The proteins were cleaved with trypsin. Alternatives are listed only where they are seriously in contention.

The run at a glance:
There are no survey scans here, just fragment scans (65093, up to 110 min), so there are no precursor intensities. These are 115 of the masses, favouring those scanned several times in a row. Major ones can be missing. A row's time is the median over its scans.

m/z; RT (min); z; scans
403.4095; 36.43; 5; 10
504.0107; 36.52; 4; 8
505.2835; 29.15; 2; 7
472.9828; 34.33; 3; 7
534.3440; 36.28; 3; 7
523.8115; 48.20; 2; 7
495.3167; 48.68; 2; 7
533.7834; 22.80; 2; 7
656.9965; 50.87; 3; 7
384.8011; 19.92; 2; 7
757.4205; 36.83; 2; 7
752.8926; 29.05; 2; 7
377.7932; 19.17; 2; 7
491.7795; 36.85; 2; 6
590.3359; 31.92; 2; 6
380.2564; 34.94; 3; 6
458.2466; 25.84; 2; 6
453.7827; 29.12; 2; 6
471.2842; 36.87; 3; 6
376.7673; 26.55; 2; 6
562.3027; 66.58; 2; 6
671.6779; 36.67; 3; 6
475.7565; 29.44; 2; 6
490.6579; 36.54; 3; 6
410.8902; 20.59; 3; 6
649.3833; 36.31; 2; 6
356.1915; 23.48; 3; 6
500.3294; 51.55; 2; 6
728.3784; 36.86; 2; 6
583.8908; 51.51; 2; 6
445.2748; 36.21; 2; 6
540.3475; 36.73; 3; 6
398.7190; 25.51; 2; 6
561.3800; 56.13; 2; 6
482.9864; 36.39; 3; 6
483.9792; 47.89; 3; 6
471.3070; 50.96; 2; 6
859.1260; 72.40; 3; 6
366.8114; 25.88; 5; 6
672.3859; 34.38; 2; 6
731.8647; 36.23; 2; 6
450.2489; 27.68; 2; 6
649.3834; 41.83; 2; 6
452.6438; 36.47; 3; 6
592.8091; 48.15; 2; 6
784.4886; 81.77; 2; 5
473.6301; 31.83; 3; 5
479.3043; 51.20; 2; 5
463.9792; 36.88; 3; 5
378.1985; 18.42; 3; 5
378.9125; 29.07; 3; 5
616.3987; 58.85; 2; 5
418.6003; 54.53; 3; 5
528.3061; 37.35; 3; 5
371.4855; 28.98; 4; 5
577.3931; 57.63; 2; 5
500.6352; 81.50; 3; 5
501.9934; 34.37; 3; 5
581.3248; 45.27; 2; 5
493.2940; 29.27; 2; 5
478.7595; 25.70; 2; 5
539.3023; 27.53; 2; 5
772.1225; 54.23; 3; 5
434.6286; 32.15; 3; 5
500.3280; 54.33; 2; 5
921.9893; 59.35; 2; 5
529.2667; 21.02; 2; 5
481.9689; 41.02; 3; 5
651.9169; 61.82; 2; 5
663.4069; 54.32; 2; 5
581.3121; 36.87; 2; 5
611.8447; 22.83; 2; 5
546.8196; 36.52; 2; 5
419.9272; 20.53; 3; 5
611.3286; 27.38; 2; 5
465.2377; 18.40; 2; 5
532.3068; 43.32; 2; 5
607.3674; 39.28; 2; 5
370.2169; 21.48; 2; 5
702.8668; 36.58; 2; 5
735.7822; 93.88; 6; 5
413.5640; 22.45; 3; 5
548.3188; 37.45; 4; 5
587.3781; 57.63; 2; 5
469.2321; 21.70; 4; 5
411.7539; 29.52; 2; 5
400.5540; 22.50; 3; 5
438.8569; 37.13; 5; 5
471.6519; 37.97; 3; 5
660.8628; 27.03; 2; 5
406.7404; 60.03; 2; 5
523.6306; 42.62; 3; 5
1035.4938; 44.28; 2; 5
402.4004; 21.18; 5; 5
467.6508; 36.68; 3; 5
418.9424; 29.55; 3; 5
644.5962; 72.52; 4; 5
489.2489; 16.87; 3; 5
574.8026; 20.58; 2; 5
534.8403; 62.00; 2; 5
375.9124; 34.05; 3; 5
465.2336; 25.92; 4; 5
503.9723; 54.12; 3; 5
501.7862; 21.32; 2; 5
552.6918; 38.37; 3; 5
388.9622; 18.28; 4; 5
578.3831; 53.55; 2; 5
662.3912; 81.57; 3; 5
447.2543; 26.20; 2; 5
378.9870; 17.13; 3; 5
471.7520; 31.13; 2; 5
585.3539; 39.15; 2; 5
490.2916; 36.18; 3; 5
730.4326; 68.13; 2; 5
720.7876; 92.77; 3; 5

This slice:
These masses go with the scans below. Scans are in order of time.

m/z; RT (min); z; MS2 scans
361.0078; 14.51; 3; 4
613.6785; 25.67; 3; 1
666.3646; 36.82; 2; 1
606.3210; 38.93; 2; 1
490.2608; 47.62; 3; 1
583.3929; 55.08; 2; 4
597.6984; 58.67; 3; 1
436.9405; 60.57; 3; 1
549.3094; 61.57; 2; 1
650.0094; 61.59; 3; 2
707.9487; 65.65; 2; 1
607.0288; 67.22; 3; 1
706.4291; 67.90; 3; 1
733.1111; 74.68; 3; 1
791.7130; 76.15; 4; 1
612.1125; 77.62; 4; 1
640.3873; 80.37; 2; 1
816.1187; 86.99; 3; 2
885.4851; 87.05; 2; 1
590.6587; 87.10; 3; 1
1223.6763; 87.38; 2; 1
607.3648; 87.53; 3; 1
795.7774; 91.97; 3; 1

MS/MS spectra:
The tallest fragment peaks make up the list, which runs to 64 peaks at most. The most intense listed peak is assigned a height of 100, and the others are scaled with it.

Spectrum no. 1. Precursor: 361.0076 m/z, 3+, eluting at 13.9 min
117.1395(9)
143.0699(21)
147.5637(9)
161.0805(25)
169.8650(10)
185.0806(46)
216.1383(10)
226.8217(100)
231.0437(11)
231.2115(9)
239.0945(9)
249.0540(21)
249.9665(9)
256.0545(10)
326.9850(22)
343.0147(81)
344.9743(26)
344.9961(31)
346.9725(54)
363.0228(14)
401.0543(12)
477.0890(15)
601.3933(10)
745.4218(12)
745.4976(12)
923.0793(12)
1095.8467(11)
Peak assignments: -
Possible sequences: unassigned

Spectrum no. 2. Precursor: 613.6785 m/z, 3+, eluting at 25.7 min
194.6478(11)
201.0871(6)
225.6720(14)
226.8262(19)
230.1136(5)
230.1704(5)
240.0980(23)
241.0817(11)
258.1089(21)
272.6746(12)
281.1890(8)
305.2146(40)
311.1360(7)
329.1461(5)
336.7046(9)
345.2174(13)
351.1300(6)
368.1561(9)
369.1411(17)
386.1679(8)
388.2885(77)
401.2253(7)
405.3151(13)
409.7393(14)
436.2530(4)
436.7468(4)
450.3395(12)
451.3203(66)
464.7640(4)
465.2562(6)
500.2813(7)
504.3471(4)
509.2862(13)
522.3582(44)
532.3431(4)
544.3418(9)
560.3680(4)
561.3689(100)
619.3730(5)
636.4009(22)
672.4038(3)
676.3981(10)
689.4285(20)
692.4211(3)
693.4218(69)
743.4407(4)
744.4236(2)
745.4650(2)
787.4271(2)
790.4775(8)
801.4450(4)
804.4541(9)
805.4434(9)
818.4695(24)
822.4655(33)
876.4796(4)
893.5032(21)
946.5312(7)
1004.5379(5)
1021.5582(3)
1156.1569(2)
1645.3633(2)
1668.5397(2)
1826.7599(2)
Peak assignments: [(201.09, "int(AE)"), (230.11, "int(QE-CO)"), (240.10, "int(QE-H2O)"), (258.11, "int(QE)"), (272.67, "b2-NH3²⁺"), (281.19, "b2²⁺"), (305.21, "intact tag"), (311.14, "int(EQA-H2O)"), (329.15, "int(EQA)"), (336.70, "b3-NH3²⁺"), (345.22, "b3²⁺"), (368.16, "int(QQE-H2O)"), (386.17, "int(QQE)"), (401.23, "b4-NH3²⁺"), (405.32, "a1"), (409.74, "b4²⁺"), (451.32, "y1"), (464.76, "b5-H2O²⁺"), (465.26, "b5-NH3²⁺"), (500.28, "b6-H2O²⁺"), (504.35, "y2-H2O"), (509.29, "b6²⁺"), (522.36, "y2"), (544.34, "b2-NH3"), (561.37, "b2"), (619.37, "y3-NH3"), (636.40, "y3"), (672.40, "b3-NH3"), (676.40, "y4-NH3"), (689.43, "b3"), (693.42, "y4"), (790.48, "a4"), (801.45, "b4-NH3"), (804.45, "y5-H2O"), (805.44, "y5-NH3"), (818.47, "b4"), (822.47, "y5"), (876.48, "y6-NH3"), (893.50, "y6"), (946.53, "b5"), (1004.54, "y7-NH3"), (1021.56, "y7")]
Possible sequences:
  (+304.21)-KQQEQAEGNAK(+304.21)	high
  K(+304.21)QQEQAEGNAK(+304.21)	very low
Too few site-determining ions to place the modification firmly.

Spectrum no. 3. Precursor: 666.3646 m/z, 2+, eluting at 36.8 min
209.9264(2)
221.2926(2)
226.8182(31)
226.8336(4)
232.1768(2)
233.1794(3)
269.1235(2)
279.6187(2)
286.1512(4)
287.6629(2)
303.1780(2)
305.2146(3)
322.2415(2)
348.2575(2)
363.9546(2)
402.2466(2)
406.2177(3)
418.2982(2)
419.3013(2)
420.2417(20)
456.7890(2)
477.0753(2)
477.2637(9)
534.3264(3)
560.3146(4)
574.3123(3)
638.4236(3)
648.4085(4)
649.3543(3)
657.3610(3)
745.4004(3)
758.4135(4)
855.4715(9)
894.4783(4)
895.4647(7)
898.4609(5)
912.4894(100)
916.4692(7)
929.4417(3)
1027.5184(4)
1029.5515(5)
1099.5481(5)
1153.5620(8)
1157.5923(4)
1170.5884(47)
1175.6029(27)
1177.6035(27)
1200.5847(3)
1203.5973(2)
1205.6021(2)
Peak assignments: [(286.15, "y2-NH3"), (303.18, "y2"), (305.21, "intact tag"), (420.24, "b1"), (477.26, "b2"), (560.31, "y5"), (574.31, "b3"), (657.36, "parent-H2O²⁺"), (758.41, "y7"), (855.47, "y8"), (894.48, "y9-H2O"), (895.46, "y9-NH3"), (898.46, "b7-H2O"), (912.49, "y9"), (916.47, "b7"), (1029.55, "b8")]
Possible sequences:
  (+304.21)-DGPPTGSIQR	very high

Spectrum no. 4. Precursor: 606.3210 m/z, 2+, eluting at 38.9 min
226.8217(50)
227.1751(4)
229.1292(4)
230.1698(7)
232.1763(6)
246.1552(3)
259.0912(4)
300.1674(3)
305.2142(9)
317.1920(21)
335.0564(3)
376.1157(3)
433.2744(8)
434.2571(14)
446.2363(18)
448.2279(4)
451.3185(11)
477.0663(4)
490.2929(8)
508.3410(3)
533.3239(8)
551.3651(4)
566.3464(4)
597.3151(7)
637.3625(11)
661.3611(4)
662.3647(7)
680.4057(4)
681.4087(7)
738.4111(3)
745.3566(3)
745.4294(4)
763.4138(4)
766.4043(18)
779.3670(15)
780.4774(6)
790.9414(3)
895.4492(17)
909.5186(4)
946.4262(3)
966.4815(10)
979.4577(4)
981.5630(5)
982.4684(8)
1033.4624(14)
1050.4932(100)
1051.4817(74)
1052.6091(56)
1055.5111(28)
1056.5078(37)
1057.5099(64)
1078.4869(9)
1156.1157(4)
Peak assignments: [(229.13, "y2-NH3"), (246.16, "y2"), (300.17, "y3-NH3"), (305.21, "intact tag"), (317.19, "y3"), (433.27, "b1"), (446.24, "y4"), (490.29, "b2"), (597.32, "parent-H2O²⁺"), (637.36, "b3"), (738.41, "a4"), (766.40, "b4"), (779.37, "y7"), (895.45, "b5"), (966.48, "b6")]
Possible sequences:
  (+304.21)-QGFEEAAR	very high

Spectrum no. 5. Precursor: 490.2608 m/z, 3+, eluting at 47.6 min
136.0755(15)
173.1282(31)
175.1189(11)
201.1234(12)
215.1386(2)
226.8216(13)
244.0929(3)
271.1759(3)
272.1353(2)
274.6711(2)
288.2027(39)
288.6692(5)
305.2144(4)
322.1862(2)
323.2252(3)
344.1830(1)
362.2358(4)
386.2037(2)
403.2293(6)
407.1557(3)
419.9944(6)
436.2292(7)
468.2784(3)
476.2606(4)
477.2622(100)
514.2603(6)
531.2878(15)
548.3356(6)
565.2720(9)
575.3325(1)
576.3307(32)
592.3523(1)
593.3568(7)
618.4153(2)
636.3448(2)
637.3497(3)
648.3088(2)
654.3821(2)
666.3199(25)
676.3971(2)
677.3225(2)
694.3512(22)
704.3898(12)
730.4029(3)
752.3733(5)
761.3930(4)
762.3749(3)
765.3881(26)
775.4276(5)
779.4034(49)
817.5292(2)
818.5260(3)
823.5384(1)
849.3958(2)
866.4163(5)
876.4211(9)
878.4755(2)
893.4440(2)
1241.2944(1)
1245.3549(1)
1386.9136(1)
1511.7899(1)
Peak assignments: [(136.08, "imm. Y"), (175.12, "y1"), (244.09, "int(QD)"), (271.18, "y2-NH3"), (288.20, "y2"), (305.21, "intact tag"), (362.24, "b1"), (386.20, "y3-NH3"), (403.23, "y3"), (407.16, "int(YQD)"), (477.26, "b2"), (514.26, "y4-NH3"), (531.29, "y4"), (548.34, "a3"), (576.33, "b3"), (676.40, "a4"), (677.32, "y5-NH3"), (694.35, "y5"), (704.39, "b4"), (765.39, "y6"), (775.43, "b5"), (876.42, "y7-NH3"), (893.44, "y7")]
Possible sequences:
  (+304.21)-GDVQAYQDIR	very high

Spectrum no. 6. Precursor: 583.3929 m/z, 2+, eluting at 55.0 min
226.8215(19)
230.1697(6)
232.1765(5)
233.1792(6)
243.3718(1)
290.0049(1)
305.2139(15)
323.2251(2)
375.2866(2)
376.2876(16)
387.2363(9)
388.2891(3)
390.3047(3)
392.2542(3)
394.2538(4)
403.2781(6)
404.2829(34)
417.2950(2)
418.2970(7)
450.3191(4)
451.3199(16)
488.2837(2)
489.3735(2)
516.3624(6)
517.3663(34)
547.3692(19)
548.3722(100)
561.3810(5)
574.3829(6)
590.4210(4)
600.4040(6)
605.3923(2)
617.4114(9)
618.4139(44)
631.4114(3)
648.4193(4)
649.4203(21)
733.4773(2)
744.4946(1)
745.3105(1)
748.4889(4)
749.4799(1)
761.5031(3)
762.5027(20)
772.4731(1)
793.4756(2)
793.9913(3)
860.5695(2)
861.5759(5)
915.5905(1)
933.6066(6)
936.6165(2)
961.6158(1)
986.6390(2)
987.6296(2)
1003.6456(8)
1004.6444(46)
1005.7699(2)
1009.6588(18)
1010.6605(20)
Peak assignments: -
Possible sequences: unassigned

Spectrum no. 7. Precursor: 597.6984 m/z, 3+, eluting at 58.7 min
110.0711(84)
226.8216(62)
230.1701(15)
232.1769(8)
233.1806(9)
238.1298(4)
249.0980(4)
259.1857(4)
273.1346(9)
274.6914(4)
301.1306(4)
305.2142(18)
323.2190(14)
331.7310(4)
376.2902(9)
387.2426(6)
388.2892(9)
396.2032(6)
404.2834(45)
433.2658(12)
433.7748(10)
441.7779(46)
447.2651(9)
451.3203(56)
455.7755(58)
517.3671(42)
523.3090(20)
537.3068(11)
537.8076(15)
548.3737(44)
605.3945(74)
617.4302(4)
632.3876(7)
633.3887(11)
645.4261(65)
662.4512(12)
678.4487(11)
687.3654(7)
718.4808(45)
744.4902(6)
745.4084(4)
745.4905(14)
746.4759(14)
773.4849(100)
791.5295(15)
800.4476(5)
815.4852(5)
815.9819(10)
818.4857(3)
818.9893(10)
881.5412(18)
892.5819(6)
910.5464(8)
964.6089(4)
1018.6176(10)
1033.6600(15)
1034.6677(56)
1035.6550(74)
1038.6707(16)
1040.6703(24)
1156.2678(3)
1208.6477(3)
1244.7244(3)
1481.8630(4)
Peak assignments: [(110.07, "imm. H"), (273.13, "int(HY-CO)"), (274.69, "y2²⁺"), (301.13, "int(HY)"), (305.21, "intact tag"), (376.29, "a1"), (404.28, "b1"), (447.27, "b5-NH3²⁺"), (451.32, "y1"), (455.78, "b5²⁺"), (517.37, "b2"), (537.31, "b6²⁺"), (548.37, "y2"), (605.39, "y3"), (617.43, "a3"), (645.43, "b3"), (718.48, "y4"), (745.49, "a4"), (773.48, "b4"), (881.54, "y5"), (910.55, "b5")]
Possible sequences:
  (+304.21)-VLQQHYLGPK(+304.21)	very high

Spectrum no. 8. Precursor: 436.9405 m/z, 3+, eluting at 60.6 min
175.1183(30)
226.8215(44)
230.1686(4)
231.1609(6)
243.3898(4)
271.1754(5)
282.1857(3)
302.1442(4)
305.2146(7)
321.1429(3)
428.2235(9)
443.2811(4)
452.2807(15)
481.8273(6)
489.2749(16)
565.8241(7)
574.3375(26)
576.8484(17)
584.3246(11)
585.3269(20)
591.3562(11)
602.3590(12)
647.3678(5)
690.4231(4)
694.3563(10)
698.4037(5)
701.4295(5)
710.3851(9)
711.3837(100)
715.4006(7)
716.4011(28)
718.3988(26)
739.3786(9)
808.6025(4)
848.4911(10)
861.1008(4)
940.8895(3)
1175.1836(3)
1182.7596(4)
Peak assignments: [(175.12, "y1"), (231.16, "b1²⁺"), (302.14, "y3-NH3"), (305.21, "intact tag"), (489.27, "y5"), (585.33, "y6-NH3"), (591.36, "b2-NH3"), (602.36, "y6"), (690.42, "b3-NH3"), (701.43, "y7"), (848.49, "y8")]
Possible sequences:
  (+304.21)-RFVIGLGSR	high

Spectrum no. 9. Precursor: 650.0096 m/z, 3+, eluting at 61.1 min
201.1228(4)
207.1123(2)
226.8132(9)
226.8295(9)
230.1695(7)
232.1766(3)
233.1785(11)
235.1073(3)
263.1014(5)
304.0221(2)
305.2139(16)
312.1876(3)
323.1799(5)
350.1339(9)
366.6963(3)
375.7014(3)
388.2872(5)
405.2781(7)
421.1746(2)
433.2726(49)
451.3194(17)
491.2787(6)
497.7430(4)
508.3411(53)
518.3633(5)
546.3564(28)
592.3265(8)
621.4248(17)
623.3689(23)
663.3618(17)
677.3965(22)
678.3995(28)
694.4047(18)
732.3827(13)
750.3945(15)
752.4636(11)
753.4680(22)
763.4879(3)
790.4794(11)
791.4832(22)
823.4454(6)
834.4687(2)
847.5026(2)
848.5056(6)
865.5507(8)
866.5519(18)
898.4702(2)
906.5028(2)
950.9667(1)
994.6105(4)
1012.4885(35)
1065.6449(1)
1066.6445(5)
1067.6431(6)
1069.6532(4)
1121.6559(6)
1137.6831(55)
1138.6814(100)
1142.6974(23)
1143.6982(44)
Peak assignments: [(305.21, "intact tag"), (312.19, "y3²⁺"), (350.13, "int(SFD)"), (421.17, "int(ASFD)"), (451.32, "y1"), (491.28, "b2"), (508.34, "y2"), (592.33, "b3"), (623.37, "y3"), (663.36, "b4"), (694.40, "y4"), (732.38, "b5-H2O"), (750.39, "b5"), (823.45, "y5"), (1012.49, "b7")]
Possible sequences:
  (+304.21)-GETASFDIEAN(+0.98)GK(+304.21)	very high

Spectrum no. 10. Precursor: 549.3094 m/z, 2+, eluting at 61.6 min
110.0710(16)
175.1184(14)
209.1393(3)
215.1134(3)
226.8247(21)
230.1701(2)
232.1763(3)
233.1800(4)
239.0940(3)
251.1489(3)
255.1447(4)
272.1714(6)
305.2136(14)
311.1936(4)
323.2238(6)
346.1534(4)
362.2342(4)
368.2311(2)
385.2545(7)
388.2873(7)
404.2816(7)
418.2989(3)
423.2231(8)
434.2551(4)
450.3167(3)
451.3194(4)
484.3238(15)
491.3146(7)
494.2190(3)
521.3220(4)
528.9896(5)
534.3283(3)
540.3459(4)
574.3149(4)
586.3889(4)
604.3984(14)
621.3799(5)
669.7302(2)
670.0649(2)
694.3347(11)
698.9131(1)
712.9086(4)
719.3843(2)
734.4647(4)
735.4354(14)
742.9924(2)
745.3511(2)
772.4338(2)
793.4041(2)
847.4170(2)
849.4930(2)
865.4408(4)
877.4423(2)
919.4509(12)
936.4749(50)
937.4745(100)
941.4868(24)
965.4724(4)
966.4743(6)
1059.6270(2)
Peak assignments: [(175.12, "y1"), (215.11, "y2-NH3"), (305.21, "intact tag"), (346.15, "y3-NH3"), (404.28, "b1"), (491.31, "b2"), (494.22, "y4"), (586.39, "b3-H2O"), (604.40, "b3"), (694.33, "y6"), (735.44, "b4")]
Possible sequences:
  (+304.21)-VSIMMGR	high

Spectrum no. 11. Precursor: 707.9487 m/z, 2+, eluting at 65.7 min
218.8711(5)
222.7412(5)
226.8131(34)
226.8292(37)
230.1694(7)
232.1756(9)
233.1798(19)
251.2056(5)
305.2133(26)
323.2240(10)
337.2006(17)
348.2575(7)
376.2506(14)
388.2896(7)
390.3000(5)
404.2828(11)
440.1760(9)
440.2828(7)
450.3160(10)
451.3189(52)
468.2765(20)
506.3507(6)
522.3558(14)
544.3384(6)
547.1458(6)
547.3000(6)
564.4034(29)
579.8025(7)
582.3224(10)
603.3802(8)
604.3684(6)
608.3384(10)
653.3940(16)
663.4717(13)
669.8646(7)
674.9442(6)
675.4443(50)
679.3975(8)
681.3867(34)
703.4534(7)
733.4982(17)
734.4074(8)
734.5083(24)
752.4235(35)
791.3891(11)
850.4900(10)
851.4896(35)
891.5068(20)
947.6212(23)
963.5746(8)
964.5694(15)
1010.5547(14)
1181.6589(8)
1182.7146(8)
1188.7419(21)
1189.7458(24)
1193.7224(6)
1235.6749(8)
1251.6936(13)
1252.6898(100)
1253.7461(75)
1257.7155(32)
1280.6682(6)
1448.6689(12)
Peak assignments: [(305.21, "intact tag"), (440.28, "a1"), (451.32, "y1"), (468.28, "b1"), (564.40, "y2"), (582.32, "b3"), (653.39, "a4"), (663.47, "y3"), (681.39, "b4"), (734.41, "b5-H2O"), (734.51, "y4"), (752.42, "b5"), (851.49, "b6"), (947.62, "y7"), (964.57, "b7")]
Possible sequences:
  (+304.21)-YGGVAVLK(+304.21)	very high

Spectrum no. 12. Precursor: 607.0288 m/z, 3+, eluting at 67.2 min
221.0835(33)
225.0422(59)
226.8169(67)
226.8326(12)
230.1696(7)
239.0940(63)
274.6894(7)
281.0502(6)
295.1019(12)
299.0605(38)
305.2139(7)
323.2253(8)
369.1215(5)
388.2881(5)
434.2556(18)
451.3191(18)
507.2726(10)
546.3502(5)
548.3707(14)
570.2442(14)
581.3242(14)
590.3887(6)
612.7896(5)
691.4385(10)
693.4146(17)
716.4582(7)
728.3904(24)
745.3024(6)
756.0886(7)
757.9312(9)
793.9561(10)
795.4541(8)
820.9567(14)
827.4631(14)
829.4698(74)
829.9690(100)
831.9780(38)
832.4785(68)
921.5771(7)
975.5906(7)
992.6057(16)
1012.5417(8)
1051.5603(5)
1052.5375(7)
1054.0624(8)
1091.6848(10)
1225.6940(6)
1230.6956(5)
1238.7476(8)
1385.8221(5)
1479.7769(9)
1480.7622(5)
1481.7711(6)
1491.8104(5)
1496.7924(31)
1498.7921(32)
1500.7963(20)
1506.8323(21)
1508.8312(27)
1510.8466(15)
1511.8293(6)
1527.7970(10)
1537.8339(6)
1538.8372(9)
Peak assignments: [(305.21, "intact tag"), (434.26, "b1"), (546.35, "y7²⁺"), (581.32, "b2"), (590.39, "y2-NH3"), (691.44, "y3-NH3"), (693.41, "y9²⁺"), (728.39, "b3"), (827.46, "b4"), (921.58, "y5"), (975.59, "y6-NH3"), (992.61, "y6"), (1012.54, "b6"), (1091.68, "y7"), (1238.75, "y8"), (1385.82, "y9")]
Possible sequences:
  (+304.21)-EFFVANVTK(+304.21)R	very high

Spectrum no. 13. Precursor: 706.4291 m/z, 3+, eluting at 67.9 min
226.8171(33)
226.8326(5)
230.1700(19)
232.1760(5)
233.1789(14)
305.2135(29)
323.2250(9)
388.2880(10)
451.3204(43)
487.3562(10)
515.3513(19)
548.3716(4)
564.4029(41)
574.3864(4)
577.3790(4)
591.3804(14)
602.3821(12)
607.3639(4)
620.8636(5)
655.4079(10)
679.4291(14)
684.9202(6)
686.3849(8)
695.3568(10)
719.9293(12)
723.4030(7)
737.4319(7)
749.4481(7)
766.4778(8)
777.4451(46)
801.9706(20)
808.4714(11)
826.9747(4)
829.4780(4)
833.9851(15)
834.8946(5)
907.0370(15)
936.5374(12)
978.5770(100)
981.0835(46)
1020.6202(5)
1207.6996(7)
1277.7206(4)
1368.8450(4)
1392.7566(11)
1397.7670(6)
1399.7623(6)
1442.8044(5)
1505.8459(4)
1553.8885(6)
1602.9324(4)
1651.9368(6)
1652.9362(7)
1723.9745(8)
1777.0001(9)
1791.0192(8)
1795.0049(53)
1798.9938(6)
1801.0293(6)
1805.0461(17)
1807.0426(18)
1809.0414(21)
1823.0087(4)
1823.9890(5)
Peak assignments: [(305.21, "intact tag"), (451.32, "y1"), (487.36, "a2"), (515.35, "b2"), (564.40, "y2"), (574.39, "a3"), (591.38, "b5²⁺"), (602.38, "b3"), (655.41, "b6²⁺"), (679.43, "y3"), (684.92, "y6²⁺"), (719.93, "b7²⁺"), (749.45, "b4"), (777.45, "b8²⁺"), (801.97, "y8²⁺"), (808.47, "y4"), (833.99, "b9²⁺"), (936.54, "y5"), (1368.85, "y6"), (1553.89, "b8"), (1602.93, "y8")]
Possible sequences:
  (+304.21)-PLSFK(+304.21)QEDIK(+304.21)	very high

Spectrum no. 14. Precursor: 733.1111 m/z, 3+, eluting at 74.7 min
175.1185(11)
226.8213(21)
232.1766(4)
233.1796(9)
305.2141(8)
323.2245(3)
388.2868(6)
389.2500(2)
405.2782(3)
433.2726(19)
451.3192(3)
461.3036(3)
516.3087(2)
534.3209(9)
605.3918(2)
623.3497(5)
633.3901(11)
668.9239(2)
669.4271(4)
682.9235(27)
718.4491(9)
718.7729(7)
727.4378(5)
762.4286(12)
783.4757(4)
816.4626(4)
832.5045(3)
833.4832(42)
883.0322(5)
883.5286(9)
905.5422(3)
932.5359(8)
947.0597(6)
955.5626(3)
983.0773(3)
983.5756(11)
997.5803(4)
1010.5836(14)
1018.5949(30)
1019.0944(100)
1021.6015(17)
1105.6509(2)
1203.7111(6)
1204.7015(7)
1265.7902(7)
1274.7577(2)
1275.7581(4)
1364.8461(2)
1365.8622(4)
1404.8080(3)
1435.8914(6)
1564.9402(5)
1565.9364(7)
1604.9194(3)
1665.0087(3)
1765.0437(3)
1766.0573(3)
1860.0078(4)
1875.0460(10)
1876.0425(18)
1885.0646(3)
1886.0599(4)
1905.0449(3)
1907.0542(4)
Peak assignments: [(175.12, "y1"), (305.21, "intact tag"), (389.25, "y3"), (405.28, "a1"), (433.27, "b1"), (516.31, "b2-H2O"), (534.32, "b2"), (605.39, "a3"), (623.35, "y5"), (633.39, "b3"), (682.92, "b7²⁺"), (718.45, "y10²⁺"), (727.44, "parent-NH3³⁺"), (762.43, "b4"), (816.46, "y7-NH3"), (832.50, "y12²⁺"), (883.03, "y13²⁺"), (883.53, "y13²⁺ 13C"), (932.54, "b6"), (947.06, "b12-NH3²⁺"), (955.56, "b12²⁺"), (1265.79, "y8"), (1364.85, "b7"), (1435.89, "y10"), (1564.94, "y11"), (1565.94, "y11 13C"), (1765.04, "y13"), (1766.06, "y13 13C")]
Possible sequences:
  (+304.21)-QTVEAVK(+304.21)PLSFTLR	very high

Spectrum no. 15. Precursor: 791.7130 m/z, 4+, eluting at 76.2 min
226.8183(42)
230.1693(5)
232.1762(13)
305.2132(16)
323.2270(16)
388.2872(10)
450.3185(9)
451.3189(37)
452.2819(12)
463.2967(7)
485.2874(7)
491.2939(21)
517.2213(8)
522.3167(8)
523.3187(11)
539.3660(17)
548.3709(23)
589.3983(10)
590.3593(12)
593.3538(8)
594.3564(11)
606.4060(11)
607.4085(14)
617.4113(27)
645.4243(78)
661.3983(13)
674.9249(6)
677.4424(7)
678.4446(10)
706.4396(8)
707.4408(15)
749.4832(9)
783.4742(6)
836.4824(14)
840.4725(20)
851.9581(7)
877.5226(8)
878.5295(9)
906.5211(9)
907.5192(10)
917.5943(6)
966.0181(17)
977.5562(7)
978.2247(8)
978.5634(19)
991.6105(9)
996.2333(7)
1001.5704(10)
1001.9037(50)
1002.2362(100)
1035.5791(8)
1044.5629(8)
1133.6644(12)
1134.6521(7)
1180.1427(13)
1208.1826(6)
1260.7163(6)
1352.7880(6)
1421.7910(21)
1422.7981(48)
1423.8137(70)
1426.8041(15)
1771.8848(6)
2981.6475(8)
Peak assignments: [(305.21, "intact tag"), (451.32, "y1"), (463.30, "a1"), (491.29, "b1"), (539.37, "y4²⁺"), (548.37, "y2"), (589.40, "int(GVK(+304.21))"), (590.36, "b2"), (617.41, "y6²⁺"), (645.42, "y3"), (661.40, "b3"), (674.92, "y7²⁺"), (840.47, "b14³⁺"), (851.96, "b9²⁺"), (966.02, "b11²⁺")]
Possible sequences:
  (+304.21)-WVAMGEEYK(+304.21)LDGVK(+304.21)PPK(+304.21)	very high

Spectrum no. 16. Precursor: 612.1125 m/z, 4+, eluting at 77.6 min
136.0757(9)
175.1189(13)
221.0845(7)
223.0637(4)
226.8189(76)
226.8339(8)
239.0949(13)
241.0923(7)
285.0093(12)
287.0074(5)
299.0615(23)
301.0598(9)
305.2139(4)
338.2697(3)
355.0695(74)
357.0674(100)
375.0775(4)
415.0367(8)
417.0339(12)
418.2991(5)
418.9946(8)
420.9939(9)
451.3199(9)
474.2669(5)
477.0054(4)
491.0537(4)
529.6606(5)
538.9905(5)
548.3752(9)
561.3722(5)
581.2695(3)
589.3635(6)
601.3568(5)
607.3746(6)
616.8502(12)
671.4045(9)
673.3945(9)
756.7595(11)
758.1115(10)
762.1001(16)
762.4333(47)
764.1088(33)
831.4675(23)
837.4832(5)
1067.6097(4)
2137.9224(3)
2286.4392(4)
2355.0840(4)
Peak assignments: [(175.12, "y1"), (305.21, "intact tag"), (418.30, "b1"), (474.27, "y4"), (538.99, "b11³⁺"), (607.37, "y10²⁺"), (616.85, "b8²⁺"), (671.40, "y11²⁺"), (673.39, "b9²⁺"), (831.47, "y7")]
Possible sequences:
  (+304.21)-IRENSTVQLIRPFIIGER	high

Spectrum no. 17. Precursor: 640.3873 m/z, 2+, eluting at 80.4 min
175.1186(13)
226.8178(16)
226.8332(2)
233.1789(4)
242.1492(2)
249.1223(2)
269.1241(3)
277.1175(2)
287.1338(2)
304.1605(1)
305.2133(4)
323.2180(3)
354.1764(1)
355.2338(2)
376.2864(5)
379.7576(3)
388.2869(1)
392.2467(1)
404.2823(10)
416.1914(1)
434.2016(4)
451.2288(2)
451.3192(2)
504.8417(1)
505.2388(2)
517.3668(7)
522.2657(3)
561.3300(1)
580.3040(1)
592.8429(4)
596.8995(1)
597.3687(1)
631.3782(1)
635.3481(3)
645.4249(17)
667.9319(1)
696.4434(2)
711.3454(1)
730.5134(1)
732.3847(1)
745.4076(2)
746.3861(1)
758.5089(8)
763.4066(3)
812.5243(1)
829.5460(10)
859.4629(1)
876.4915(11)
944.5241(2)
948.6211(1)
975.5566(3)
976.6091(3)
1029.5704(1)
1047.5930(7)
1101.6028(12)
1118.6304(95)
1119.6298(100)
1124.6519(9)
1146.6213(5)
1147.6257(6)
Peak assignments: [(175.12, "y1"), (287.13, "y2-NH3"), (304.16, "y2"), (305.21, "intact tag"), (355.23, "int(LQL)"), (376.29, "a1"), (404.28, "b1"), (434.20, "y3-NH3"), (451.23, "y3"), (505.24, "y4-NH3"), (517.37, "b2"), (522.27, "y4"), (631.38, "parent-H2O²⁺"), (635.35, "y5"), (645.42, "b3"), (730.51, "a4"), (746.39, "y6-NH3"), (758.51, "b4"), (763.41, "y6"), (812.52, "b5-NH3"), (829.55, "b5"), (859.46, "y7-NH3"), (876.49, "y7"), (948.62, "a6"), (976.61, "b6")]
Possible sequences:
  (+304.21)-VLQLAFER	very high

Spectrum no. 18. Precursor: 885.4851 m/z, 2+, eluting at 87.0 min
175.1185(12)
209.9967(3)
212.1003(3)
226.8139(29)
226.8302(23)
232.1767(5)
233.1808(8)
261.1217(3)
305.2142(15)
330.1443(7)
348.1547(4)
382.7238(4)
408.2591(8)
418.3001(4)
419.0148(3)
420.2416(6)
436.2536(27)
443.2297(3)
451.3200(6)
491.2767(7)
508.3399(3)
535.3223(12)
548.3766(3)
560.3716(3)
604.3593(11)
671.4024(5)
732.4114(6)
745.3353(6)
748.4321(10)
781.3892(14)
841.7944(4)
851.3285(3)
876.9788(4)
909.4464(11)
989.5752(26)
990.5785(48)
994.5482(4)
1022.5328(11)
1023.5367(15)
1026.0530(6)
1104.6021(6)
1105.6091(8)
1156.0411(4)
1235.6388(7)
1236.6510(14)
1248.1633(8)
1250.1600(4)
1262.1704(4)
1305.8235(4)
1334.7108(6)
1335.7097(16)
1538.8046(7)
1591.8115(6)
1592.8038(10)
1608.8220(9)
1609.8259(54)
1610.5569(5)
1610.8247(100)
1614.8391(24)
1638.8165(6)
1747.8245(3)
Peak assignments: [(175.12, "y1"), (305.21, "intact tag"), (330.14, "int(PYS-H2O)"), (348.15, "int(PYS)"), (408.26, "a1"), (436.25, "b1"), (535.32, "b2"), (748.43, "y6"), (781.39, "b4"), (909.45, "b6"), (989.58, "y9"), (1022.53, "b7"), (1104.60, "y10"), (1105.61, "y10 13C"), (1235.64, "y11"), (1334.71, "y12")]
Possible sequences:
  (+304.21)-MVMDAGLPYSILR	very high

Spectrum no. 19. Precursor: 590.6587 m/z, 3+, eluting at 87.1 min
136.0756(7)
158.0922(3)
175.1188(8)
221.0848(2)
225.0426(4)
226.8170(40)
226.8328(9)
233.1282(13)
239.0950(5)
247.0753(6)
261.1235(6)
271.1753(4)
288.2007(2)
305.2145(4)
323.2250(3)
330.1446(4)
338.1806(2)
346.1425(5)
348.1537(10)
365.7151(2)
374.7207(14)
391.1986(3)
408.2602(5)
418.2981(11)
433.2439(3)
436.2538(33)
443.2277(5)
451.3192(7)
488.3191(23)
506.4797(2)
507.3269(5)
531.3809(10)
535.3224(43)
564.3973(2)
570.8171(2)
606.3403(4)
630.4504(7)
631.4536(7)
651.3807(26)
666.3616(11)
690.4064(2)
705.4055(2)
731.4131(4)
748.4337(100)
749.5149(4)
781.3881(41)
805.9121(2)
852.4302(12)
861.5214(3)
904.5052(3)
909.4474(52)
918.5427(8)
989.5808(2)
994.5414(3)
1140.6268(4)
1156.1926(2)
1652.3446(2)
Same neutral mass as scan 18, at another charge and at about the same time. Shared peaks include that scan's b1, b2, b4, b6, y1, y6 and y9.
Peak assignments: [(136.08, "imm. Y"), (158.09, "y1-NH3"), (175.12, "y1"), (233.13, "int(PY-CO)"), (247.08, "int(MD)"), (261.12, "int(PY)"), (271.18, "y2-NH3"), (288.20, "y2"), (305.21, "intact tag"), (330.14, "int(PYS-H2O)"), (346.14, "int(VMD)"), (348.15, "int(PYS)"), (365.72, "y6-H2O²⁺"), (374.72, "y6²⁺"), (408.26, "a1"), (436.25, "b1"), (488.32, "y4"), (507.33, "a2"), (535.32, "b2"), (651.38, "y5"), (666.36, "b3"), (731.41, "y6-NH3"), (748.43, "y6"), (781.39, "b4"), (852.43, "b5"), (861.52, "y7"), (909.45, "b6"), (918.54, "y8"), (989.58, "y9")]
Possible sequences:
  (+304.21)-MVMDAGLPYSILR	very high

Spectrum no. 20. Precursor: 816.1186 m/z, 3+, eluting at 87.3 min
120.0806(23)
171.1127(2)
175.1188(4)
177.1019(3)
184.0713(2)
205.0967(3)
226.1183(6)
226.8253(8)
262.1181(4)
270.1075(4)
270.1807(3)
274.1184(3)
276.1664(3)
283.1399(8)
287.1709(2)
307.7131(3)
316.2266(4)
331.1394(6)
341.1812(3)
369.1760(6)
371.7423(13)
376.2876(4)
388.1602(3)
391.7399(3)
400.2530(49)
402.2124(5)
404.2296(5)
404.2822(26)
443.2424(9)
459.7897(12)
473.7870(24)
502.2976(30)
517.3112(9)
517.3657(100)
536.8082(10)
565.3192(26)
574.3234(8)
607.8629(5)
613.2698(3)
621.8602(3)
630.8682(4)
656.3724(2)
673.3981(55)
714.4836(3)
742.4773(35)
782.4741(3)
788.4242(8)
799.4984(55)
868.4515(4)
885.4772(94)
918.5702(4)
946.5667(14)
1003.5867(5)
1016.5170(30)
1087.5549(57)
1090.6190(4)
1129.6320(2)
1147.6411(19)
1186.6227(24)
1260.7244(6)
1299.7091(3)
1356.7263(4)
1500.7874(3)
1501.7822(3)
Peak assignments: [(120.08, "imm. F"), (171.11, "int(GL)"), (175.12, "y1"), (177.10, "int(GF-CO)"), (205.10, "int(GF)"), (226.12, "int(PQ)"), (262.12, "int(GFG)"), (270.11, "int(PDG)"), (270.18, "int(GLV)"), (276.17, "y2"), (283.14, "int(PQG)"), (369.18, "int(PDGV)"), (376.29, "a1"), (404.28, "b1"), (443.24, "y8²⁺"), (517.31, "y4"), (517.37, "b2"), (656.37, "y6-NH3"), (673.40, "y6"), (714.48, "a4"), (742.48, "b4"), (782.47, "b5-NH3"), (788.42, "y7"), (799.50, "b5"), (868.45, "y8-NH3"), (885.48, "y8"), (918.57, "a6"), (946.57, "b6"), (1003.59, "b7"), (1016.52, "y9"), (1087.55, "y10"), (1090.62, "b8"), (1129.63, "b9-H2O"), (1147.64, "b9"), (1186.62, "y11"), (1260.72, "b10"), (1299.71, "y12"), (1356.73, "y13"), (1500.79, "y15"), (1501.78, "y15 13C")]
Possible sequences:
  (+304.21)-VLPQGFGSGLVAMPDGVLQTR	very high

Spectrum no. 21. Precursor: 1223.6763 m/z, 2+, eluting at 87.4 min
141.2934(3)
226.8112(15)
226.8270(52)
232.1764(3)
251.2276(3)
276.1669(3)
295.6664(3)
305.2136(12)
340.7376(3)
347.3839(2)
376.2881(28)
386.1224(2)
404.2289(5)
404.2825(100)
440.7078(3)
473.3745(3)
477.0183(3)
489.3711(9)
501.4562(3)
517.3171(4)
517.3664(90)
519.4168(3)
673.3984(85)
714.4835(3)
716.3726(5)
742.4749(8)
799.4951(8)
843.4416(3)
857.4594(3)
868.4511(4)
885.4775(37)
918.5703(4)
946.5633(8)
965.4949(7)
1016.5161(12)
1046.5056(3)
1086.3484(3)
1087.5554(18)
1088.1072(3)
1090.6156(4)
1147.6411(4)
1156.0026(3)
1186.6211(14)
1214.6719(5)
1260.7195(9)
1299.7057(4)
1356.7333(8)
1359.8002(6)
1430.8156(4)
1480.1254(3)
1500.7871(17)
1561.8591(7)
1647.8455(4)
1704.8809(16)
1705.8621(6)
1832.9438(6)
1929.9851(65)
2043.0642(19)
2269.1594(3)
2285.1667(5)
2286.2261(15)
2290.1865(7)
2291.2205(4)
Same neutral mass as scan 20, at another charge and at about the same time. The peaks in common include that scan's y6, y8, y9, y10, y11, y12, y13 and y15.
Peak assignments: [(276.17, "y2"), (305.21, "intact tag"), (376.29, "a1"), (404.23, "y3"), (404.28, "b1"), (489.37, "a2"), (517.32, "y4"), (517.37, "b2"), (673.40, "y6"), (714.48, "a4"), (742.47, "b4"), (799.50, "b5"), (868.45, "y8-NH3"), (885.48, "y8"), (918.57, "a6"), (946.56, "b6"), (965.49, "y19²⁺"), (1016.52, "y9"), (1087.56, "y10"), (1090.62, "b8"), (1147.64, "b9"), (1186.62, "y11"), (1214.67, "parent-H2O²⁺"), (1260.72, "b10"), (1299.71, "y12"), (1356.73, "y13"), (1359.80, "b11"), (1430.82, "b12"), (1500.79, "y15"), (1561.86, "b13"), (1647.85, "y16"), (1704.88, "y17"), (1832.94, "y18"), (1929.99, "y19"), (2043.06, "y20")]
Possible sequences:
  (+304.21)-VLPQGFGSGLVAMPDGVLQTR	very high

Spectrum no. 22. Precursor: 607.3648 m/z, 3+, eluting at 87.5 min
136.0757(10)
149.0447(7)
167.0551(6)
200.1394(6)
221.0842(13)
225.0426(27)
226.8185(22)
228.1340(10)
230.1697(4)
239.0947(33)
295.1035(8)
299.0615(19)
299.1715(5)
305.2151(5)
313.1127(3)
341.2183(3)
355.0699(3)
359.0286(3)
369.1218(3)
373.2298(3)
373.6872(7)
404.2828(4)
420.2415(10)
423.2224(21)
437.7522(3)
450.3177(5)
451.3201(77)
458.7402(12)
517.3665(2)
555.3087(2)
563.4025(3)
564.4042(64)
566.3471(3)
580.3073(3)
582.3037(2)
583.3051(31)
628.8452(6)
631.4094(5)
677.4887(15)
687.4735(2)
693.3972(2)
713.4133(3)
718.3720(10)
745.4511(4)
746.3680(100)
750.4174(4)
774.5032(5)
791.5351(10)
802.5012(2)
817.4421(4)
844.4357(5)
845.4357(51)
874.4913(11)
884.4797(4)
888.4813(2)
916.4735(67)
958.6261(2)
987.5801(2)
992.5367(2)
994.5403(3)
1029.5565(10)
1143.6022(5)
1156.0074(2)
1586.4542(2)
Peak assignments: [(136.08, "imm. Y"), (200.14, "int(LN-CO)"), (228.13, "int(LN)"), (299.17, "int(ALN)"), (305.22, "intact tag"), (341.22, "int(LNL)"), (420.24, "b1"), (451.32, "y1"), (555.31, "a2"), (564.40, "y2"), (583.31, "b2"), (677.49, "y3"), (718.37, "a3"), (746.37, "b3"), (774.50, "y4-NH3"), (791.54, "y4"), (817.44, "a4"), (845.44, "b4"), (888.48, "a5"), (916.47, "b5"), (958.63, "y6-NH3"), (1029.56, "b6"), (1143.60, "b7")]
Possible sequences:
  (+304.21)-DYYVALNLLK(+304.21)	very high

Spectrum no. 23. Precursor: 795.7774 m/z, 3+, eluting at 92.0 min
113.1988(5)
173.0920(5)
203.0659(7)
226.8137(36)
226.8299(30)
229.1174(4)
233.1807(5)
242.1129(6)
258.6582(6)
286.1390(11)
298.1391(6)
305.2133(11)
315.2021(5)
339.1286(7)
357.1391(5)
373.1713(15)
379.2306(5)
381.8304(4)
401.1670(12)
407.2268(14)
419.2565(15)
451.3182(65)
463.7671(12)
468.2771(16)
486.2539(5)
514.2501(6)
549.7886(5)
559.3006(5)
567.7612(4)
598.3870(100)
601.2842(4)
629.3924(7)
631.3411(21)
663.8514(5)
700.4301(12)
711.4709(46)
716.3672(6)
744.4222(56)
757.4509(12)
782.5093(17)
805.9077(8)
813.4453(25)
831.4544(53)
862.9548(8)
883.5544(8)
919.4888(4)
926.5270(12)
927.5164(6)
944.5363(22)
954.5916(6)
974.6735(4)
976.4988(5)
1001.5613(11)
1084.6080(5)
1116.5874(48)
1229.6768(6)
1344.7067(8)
Peak assignments: [(173.09, "int(AT)"), (203.07, "int(DS)"), (229.12, "int(DL)"), (286.14, "int(LGD)"), (305.21, "intact tag"), (373.17, "int(SLGD)"), (401.17, "int(GDLD)"), (451.32, "y1"), (468.28, "b1"), (598.39, "y2"), (631.34, "b2"), (711.47, "y3"), (744.42, "b3"), (782.51, "y4"), (813.45, "b4-H2O"), (831.45, "b4"), (883.55, "y5"), (926.53, "b5-H2O"), (944.54, "b5"), (954.59, "y6"), (1001.56, "b6"), (1116.59, "b7"), (1229.68, "b8"), (1344.71, "b9")]
Possible sequences:
  (+304.21)-YYLSLGDLDSATALFK(+304.21)	very high

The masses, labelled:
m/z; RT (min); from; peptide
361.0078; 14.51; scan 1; unknown
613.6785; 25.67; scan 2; (+304.21)-KQQEQAEGNAK(+304.21) (site uncertain)
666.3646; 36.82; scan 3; (+304.21)-DGPPTGSIQR
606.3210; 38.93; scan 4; (+304.21)-QGFEEAAR
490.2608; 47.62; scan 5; (+304.21)-GDVQAYQDIR
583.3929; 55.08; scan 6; unknown
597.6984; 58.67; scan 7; (+304.21)-VLQQHYLGPK(+304.21)
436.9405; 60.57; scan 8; (+304.21)-RFVIGLGSR
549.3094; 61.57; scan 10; (+304.21)-VSIMMGR
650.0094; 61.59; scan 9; (+304.21)-GETASFDIEAN(+0.98)GK(+304.21)
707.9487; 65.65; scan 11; (+304.21)-YGGVAVLK(+304.21)
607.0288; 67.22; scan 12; (+304.21)-EFFVANVTK(+304.21)R
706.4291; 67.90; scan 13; (+304.21)-PLSFK(+304.21)QEDIK(+304.21)
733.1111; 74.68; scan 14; (+304.21)-QTVEAVK(+304.21)PLSFTLR
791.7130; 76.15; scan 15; (+304.21)-WVAMGEEYK(+304.21)LDGVK(+304.21)PPK(+304.21)
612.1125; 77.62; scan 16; (+304.21)-IRENSTVQLIRPFIIGER
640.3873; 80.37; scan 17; (+304.21)-VLQLAFER
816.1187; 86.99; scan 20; (+304.21)-VLPQGFGSGLVAMPDGVLQTR
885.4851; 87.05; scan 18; (+304.21)-MVMDAGLPYSILR
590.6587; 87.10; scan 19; (+304.21)-MVMDAGLPYSILR
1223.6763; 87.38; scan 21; (+304.21)-VLPQGFGSGLVAMPDGVLQTR
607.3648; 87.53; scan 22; (+304.21)-DYYVALNLLK(+304.21)
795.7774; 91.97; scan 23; (+304.21)-YYLSLGDLDSATALFK(+304.21)